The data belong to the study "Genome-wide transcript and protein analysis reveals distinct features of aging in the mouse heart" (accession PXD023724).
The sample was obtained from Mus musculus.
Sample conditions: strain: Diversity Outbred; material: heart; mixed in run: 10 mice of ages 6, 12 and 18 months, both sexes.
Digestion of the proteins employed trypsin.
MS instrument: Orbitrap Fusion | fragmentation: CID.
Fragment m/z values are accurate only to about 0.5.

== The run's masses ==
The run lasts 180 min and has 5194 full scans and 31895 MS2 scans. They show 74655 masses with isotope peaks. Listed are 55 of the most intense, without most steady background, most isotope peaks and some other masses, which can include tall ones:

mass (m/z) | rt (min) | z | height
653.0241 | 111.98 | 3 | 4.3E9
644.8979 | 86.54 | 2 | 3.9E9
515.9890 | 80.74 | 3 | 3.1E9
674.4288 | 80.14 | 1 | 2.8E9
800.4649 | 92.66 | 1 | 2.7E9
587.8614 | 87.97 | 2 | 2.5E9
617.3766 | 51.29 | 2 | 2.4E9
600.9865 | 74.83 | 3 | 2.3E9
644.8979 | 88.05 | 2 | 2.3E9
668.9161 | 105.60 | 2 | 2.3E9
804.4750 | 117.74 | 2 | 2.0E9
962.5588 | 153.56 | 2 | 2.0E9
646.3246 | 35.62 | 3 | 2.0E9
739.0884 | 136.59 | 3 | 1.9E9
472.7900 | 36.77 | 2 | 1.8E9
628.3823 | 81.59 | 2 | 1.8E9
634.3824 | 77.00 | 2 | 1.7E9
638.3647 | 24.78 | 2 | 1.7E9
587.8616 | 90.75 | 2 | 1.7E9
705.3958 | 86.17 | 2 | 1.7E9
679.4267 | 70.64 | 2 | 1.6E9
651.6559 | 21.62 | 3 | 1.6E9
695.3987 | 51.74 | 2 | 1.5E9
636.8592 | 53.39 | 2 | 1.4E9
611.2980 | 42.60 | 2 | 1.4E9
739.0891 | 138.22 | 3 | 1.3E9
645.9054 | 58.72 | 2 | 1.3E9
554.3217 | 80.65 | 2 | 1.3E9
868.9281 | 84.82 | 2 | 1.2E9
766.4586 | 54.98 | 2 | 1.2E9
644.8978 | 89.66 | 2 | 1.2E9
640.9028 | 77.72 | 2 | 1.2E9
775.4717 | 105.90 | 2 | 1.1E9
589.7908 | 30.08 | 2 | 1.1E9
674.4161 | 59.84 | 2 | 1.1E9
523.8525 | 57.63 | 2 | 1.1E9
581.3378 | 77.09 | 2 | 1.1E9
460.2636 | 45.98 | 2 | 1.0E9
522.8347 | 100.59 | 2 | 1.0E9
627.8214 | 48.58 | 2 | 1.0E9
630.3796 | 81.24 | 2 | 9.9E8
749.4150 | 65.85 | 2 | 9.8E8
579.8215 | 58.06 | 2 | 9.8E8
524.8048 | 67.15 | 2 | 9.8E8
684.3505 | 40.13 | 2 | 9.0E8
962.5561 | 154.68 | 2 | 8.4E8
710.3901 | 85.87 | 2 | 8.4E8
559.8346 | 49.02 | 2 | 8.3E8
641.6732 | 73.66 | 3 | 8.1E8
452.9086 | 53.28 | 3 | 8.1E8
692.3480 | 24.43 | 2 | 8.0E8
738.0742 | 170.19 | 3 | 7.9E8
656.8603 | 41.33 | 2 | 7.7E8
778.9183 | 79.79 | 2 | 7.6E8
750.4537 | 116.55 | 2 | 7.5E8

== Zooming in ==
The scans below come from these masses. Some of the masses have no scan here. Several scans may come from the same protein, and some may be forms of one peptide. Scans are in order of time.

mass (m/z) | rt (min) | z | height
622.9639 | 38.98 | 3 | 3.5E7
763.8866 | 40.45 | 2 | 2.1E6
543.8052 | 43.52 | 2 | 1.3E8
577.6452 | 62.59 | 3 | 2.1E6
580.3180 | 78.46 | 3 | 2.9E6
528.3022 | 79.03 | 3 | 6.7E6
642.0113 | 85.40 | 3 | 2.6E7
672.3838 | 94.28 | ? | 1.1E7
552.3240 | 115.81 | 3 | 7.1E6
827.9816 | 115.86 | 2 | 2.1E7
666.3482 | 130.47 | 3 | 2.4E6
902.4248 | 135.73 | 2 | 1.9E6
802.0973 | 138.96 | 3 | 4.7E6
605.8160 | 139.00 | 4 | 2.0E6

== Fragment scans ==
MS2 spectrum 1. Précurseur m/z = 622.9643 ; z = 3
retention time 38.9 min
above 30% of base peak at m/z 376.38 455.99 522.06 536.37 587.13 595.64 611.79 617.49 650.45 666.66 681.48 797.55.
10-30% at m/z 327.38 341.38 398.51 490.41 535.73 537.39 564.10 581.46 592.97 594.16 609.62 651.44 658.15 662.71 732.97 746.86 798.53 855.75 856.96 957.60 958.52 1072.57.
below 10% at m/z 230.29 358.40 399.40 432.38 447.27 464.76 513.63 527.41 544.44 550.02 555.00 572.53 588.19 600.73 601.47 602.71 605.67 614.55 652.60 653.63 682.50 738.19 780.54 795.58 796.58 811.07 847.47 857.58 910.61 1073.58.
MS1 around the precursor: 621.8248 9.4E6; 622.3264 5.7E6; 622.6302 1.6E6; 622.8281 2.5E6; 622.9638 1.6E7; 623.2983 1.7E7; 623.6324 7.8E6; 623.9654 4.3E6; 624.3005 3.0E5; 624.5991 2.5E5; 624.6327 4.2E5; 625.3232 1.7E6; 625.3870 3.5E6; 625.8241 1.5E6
Peak identities: 376.38 y1 | 536.37 y2 | 650.45 y3 | 797.55 y4 | 957.60 y5 | 1072.57 y6 | 662.71 y8++ | 544.44 b2 | 681.48 b3 | 341.38 b3++ | 795.58 b4 | 398.51 b4++ | 910.61 b5 | 455.99 b5++ | 535.73 b6++ | 609.62 b7++ | 666.66 b8++ | 780.54 y4-NH3 | 537.39 y2 iso1 | 651.44 y3 iso1 | 682.50 b3 iso1 | 798.53 y4 iso1 | 958.52 y5 iso1 | 1073.58 y6 iso1
What it could be:
* [TMT6plex]-QWHNDC[Carbamidomethyl]FNC[Carbamidomethyl]K[TMT6plex] (prob. 99%)
Source protein: Four and a half LIM domains protein 2 (Fhl2, O70433)

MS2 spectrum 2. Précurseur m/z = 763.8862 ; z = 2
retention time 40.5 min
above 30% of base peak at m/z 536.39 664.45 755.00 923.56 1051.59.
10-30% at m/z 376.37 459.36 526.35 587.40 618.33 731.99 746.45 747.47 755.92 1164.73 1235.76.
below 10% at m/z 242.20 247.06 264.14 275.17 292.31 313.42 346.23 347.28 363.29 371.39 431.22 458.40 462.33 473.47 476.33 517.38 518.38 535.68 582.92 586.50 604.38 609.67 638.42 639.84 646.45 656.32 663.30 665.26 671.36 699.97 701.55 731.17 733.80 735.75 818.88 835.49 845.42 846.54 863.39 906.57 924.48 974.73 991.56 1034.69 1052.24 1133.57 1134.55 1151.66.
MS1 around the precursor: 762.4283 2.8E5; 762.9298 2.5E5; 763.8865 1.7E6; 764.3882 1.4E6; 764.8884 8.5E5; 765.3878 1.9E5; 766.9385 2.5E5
Peak identities: 376.37 y1 | 536.39 y2 | 664.45 y3 | 923.56 y5 | 462.33 y5++ | 1051.59 y6 | 526.35 y6++ | 1164.73 y7 | 582.92 y7++ | 1235.76 y8 | 618.33 y8++ | 699.97 y9++ | 292.31 b2 | 363.29 b3 | 476.33 b4 | 604.38 b5 | 863.39 b7 | 991.56 b8 | 1151.66 b9 | 646.45 y3-H2O | 906.57 y5-NH3 | 275.17 b2-NH3 | 346.23 b3-NH3 | 458.40 b4-H2O | 459.36 b4-NH3 | 586.50 b5-H2O | 587.40 b5-NH3 | 747.47 b6-NH3 | 845.42 b7-H2O | 846.54 b7-NH3 | 1133.57 b9-H2O | 1134.55 b9-NH3 | 264.14 a2 | 835.49 a7 | 746.45 b6-H2O or y4-NH3 | 755.00 precursor-H2O++ | 665.26 y3 iso1 | 924.48 y5 iso1
What it could be:
* QYALQC[Carbamidomethyl]VQC[Carbamidomethyl]K[TMT6plex] (prob. 99%)
Source protein: Four and a half LIM domains protein 2 (Fhl2, O70433)

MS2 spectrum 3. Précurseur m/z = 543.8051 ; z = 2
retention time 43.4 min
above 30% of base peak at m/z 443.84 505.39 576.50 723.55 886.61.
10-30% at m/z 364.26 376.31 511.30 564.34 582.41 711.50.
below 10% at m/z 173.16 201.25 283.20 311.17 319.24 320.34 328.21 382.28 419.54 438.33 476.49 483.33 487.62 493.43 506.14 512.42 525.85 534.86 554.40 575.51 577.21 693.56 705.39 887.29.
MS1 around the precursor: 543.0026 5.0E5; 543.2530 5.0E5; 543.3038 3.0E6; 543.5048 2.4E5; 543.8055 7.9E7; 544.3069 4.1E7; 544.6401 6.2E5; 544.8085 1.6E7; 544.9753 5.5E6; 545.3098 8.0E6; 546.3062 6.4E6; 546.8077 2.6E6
Peak identities: 376.31 y1 | 505.39 y2 | 576.50 y3 | 723.55 y4 | 886.61 y5 | 443.84 y5++ | 201.25 b2 | 364.26 b3 | 511.30 b4 | 582.41 b5 | 711.50 b6 | 564.34 b5-H2O | 693.56 b6-H2O | 173.16 a2 | 483.33 a4 | 554.40 a5 | 534.86 precursor-H2O++ | 512.42 b4 iso1
What it could be:
* TVYFAEK[TMT6plex] (prob. 99%)
Source protein: Cysteine-rich protein 2 (Crip2, Q9DCT8)

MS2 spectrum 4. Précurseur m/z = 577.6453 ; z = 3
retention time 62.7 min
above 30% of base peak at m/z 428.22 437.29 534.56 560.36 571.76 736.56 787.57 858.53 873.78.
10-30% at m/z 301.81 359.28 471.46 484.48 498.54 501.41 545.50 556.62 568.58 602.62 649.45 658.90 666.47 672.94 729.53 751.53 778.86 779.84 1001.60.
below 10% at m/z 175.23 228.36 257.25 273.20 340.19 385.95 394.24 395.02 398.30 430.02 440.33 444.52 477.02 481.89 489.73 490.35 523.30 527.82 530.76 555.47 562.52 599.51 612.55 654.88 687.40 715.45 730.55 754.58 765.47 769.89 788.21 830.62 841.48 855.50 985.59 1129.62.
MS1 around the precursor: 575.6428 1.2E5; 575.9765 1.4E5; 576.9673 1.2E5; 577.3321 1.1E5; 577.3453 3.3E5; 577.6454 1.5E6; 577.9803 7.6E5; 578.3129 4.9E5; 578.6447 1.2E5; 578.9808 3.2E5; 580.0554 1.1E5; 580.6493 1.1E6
Peak identities: 175.23 y1 | 534.56 y4 | 649.45 y5 | 736.56 y6 | 873.78 y7 | 437.29 y7++ | 1001.60 y9 | 501.41 y9++ | 1129.62 y10 | 687.40 y12++ | 471.46 b2 | 602.62 b3 | 301.81 b3++ | 787.57 b5 | 858.53 b6 | 430.02 b6++ | 498.54 b7++ | 599.51 b9++ | 672.94 b10++ | 729.53 b11++ | 778.86 b12++ | 257.25 y2-NH3 | 556.62 y10-H2O++ | 571.76 precursor-H2O+++
What it could be:
* [TMT6plex]-QIMQGAHSDFIVR (prob. 99%)
Source protein: cGMP-dependent protein kinase 1 (Prkg1, P0C605)

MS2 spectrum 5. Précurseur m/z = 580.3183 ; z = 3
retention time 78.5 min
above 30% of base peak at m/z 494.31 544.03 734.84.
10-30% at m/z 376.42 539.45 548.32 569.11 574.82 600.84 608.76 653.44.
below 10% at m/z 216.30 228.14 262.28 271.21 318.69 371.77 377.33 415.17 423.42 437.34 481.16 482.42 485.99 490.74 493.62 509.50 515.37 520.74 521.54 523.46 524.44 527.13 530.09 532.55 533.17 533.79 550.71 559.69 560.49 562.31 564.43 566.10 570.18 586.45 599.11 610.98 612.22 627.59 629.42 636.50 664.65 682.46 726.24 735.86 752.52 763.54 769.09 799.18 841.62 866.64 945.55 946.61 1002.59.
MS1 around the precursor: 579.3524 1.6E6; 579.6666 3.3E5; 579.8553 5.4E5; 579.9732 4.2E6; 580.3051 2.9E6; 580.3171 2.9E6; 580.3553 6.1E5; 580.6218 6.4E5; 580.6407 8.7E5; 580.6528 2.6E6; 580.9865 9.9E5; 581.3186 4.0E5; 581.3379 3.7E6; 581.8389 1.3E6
Peak identities: 376.42 y1 | 539.45 y2 | 653.44 y3 | 752.52 y4 | 866.64 y5 | 627.59 b3 | 437.34 b5++ | 494.31 b6++ | 544.03 b7++ | 600.84 b8++ | 682.46 b9++ | 377.33 y1 iso1
What it could be:
* [TMT6plex]-IFHDMNVNYK[TMT6plex] (prob. 99%)
Source protein: Glutaredoxin-2, mitochondrial (Glrx2, Q923X4)

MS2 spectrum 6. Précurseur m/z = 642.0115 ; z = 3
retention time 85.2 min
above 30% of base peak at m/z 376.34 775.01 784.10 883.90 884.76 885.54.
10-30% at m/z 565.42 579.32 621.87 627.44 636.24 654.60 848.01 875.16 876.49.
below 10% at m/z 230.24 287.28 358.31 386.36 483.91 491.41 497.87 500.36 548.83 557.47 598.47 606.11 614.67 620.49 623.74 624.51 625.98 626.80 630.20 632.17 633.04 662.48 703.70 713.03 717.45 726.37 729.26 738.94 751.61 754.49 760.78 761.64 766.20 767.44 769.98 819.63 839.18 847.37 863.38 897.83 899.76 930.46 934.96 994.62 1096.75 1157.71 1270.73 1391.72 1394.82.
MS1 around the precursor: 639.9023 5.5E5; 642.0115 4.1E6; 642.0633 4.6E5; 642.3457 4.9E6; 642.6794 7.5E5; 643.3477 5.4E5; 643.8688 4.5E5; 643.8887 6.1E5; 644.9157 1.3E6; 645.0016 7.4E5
Peak identities: no ion series assigned
What it could be: no peptide assigned

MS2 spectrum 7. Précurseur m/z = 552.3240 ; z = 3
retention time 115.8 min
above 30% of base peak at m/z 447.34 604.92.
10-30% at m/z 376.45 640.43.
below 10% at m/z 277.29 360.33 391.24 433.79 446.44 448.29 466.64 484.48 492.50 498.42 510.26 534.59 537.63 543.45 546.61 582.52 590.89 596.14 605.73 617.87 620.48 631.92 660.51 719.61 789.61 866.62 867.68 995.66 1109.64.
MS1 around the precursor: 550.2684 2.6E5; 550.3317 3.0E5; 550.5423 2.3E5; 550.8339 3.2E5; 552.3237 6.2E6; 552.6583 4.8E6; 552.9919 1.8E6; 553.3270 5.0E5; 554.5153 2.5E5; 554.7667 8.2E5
Peak identities: 376.45 y1 | 447.34 y2 | 660.51 y4 | 789.61 y5 | 582.52 y8++ | 492.50 b2 | 620.48 b3 | 719.61 b4 | 866.62 b5 | 433.79 b5++ | 995.66 b6 | 498.42 b6++ | 1109.64 b7 | 604.92 b8++ | 640.43 b9++ | 596.14 b8-H2O++ | 448.29 y2 iso1 | 867.68 b5 iso1
What it could be:
* [TMT6plex]-VYQVFENVAK[TMT6plex] (prob. 99%)
Source protein: 2-methoxy-6-polyprenyl-1,4-benzoquinol methylase, mitochondrial (Coq5, Q9CXI0)

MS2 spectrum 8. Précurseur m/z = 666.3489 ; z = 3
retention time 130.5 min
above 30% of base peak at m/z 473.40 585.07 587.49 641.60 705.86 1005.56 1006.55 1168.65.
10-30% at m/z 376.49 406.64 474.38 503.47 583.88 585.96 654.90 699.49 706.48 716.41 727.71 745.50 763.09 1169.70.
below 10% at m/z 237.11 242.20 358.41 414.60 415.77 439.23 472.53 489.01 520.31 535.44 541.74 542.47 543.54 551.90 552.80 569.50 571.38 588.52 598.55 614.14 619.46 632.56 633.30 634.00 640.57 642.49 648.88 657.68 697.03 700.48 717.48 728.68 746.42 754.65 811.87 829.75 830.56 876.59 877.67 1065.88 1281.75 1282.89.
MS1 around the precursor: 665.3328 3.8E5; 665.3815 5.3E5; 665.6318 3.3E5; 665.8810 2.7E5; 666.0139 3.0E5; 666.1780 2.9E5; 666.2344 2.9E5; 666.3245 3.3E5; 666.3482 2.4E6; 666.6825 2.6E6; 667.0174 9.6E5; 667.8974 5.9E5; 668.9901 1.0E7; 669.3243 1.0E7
Peak identities: 376.49 y1 | 473.40 y2 | 587.49 y3 | 716.41 y4 | 745.50 b5 | 876.59 b6 | 1005.56 b7 | 503.47 b7++ | 1168.65 b8 | 585.07 b8++ | 1281.75 b9 | 641.60 b9++ | 705.86 b10++ | 763.09 b11++ | 358.41 y1-H2O | 569.50 y3-H2O | 699.49 y4-NH3 | 697.03 b10-H2O++ | 632.56 b9-H2O++ or b4 | 474.38 y2 iso1 | 588.52 y3 iso1 | 700.48 y4-NH3 iso1 | 746.42 b5 iso1 | 877.67 b6 iso1 | 1169.70 b8 iso1 | 1282.89 b9 iso1
What it could be:
* [TMT6plex]-GEDTLMEYLENPK[TMT6plex] (prob. 99%)
Source protein: Cytochrome c, somatic (Cycs, P62897)

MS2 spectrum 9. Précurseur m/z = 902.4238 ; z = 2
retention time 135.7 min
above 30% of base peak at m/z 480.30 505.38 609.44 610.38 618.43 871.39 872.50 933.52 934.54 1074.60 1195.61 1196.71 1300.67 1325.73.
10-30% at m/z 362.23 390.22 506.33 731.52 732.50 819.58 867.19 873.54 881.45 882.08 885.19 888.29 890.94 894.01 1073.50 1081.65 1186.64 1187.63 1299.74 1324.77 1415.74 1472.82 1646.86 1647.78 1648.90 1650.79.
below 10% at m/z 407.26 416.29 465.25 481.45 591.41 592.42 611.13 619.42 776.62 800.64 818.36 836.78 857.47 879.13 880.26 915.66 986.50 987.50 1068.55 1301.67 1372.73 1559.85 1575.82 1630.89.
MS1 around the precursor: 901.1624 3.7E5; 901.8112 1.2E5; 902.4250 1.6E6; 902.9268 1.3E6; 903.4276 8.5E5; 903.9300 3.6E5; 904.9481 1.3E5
Peak identities: 480.30 y4 | 609.44 y5 | 871.39 y7 | 986.50 y8 | 1073.50 y9 | 1186.64 y10 | 1299.74 y11 | 390.22 b1 | 505.38 b2 | 618.43 b3 | 731.52 b4 | 933.52 b6 | 1195.61 b8 | 1324.77 b9 | 591.41 y5-H2O | 800.64 b5-H2O | 915.66 b6-H2O | 362.23 a1 | 481.45 y4 iso1 | 506.33 b2 iso1 | 619.42 b3 iso1 | 934.54 b6 iso1
What it could be:
* [TMT6plex]-C[Carbamidomethyl]DLLSDFDEFSAR (prob. 99%)
Source protein: Adenylosuccinate synthetase isozyme 1 (Adss1, P28650)

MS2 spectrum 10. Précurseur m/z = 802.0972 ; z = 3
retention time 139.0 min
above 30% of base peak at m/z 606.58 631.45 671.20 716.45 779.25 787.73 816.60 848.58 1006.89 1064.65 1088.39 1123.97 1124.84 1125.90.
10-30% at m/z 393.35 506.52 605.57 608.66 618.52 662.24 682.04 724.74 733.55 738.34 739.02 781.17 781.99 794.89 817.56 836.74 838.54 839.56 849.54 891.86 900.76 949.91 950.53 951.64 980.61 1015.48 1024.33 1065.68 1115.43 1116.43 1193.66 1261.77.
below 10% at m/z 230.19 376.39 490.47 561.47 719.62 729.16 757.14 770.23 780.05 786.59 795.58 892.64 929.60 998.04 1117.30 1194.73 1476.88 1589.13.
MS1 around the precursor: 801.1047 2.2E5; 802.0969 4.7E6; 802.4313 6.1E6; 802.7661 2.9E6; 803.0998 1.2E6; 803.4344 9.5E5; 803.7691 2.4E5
Peak identities: no ion series assigned
What it could be: unidentified

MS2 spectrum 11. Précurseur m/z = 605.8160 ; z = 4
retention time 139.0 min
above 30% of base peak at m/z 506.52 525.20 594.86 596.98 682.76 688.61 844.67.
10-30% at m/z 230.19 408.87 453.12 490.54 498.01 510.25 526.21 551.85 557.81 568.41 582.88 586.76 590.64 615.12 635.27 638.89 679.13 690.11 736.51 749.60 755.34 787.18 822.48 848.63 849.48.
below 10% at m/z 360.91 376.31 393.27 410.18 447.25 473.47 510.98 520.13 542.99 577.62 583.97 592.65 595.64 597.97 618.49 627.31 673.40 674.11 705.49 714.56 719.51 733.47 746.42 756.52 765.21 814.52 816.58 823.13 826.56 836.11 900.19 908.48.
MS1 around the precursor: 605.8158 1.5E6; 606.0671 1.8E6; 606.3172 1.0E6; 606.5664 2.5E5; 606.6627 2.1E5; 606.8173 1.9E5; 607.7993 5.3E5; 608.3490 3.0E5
Peak identities: 376.31 y1 | 490.54 y2 | 618.49 y4 | 719.51 y5 | 816.58 y6 | 408.87 y6++ | 679.13 y10++ | 736.51 y11++ | 787.18 y12++ | 844.67 y13++ | 393.27 b1 | 506.52 b2 | 733.47 b4 | 848.63 b5 | 690.11 b9++ | 746.42 b10++ | 473.47 y2-NH3 | 577.62 a3 | 849.48 b5 iso1
What it could be:
* [TMT6plex]-YLVQDTDEFILPTGANK[TMT6plex] with a calcium ion in place of two protons (+37.947 Da); the site is not settled (prob. 90%)
Source protein: Mitochondrial import inner membrane translocase subunit Tim23 (Timm23, Q9WTQ8)

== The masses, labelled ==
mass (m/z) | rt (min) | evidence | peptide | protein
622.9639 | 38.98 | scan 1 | [TMT6plex]-QWHNDC[Carbamidomethyl]FNC[Carbamidomethyl]K[TMT6plex] | Fhl2
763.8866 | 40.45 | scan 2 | QYALQC[Carbamidomethyl]VQC[Carbamidomethyl]K[TMT6plex] | Fhl2
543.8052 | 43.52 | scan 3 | TVYFAEK[TMT6plex] | Crip2
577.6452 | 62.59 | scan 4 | [TMT6plex]-QIMQGAHSDFIVR | Prkg1
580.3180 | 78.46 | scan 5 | [TMT6plex]-IFHDMNVNYK[TMT6plex] | Glrx2
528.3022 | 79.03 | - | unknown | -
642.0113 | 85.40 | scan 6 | unknown | -
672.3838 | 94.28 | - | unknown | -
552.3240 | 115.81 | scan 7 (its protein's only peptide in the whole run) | [TMT6plex]-VYQVFENVAK[TMT6plex] | Coq5 (rests on one peptide)
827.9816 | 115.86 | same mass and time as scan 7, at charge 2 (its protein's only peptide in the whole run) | [TMT6plex]-VYQVFENVAK[TMT6plex] | Coq5 (rests on one peptide)
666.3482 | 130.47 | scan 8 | [TMT6plex]-GEDTLMEYLENPK[TMT6plex] | Cycs
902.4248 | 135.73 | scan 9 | [TMT6plex]-C[Carbamidomethyl]DLLSDFDEFSAR | Adss1
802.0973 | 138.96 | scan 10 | unknown | -
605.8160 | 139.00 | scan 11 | [TMT6plex]-YLVQDTDEFILPTGANK[TMT6plex] plus a calcium ion in place of two protons (+37.947 Da), site not determined | Timm23

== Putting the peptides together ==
- Scans 1 and 2: 2 peptides of Four and a half LIM domains protein 2 (Fhl2, O70433). These scans cover residues 157-166 and 243-252 of its 279 residues.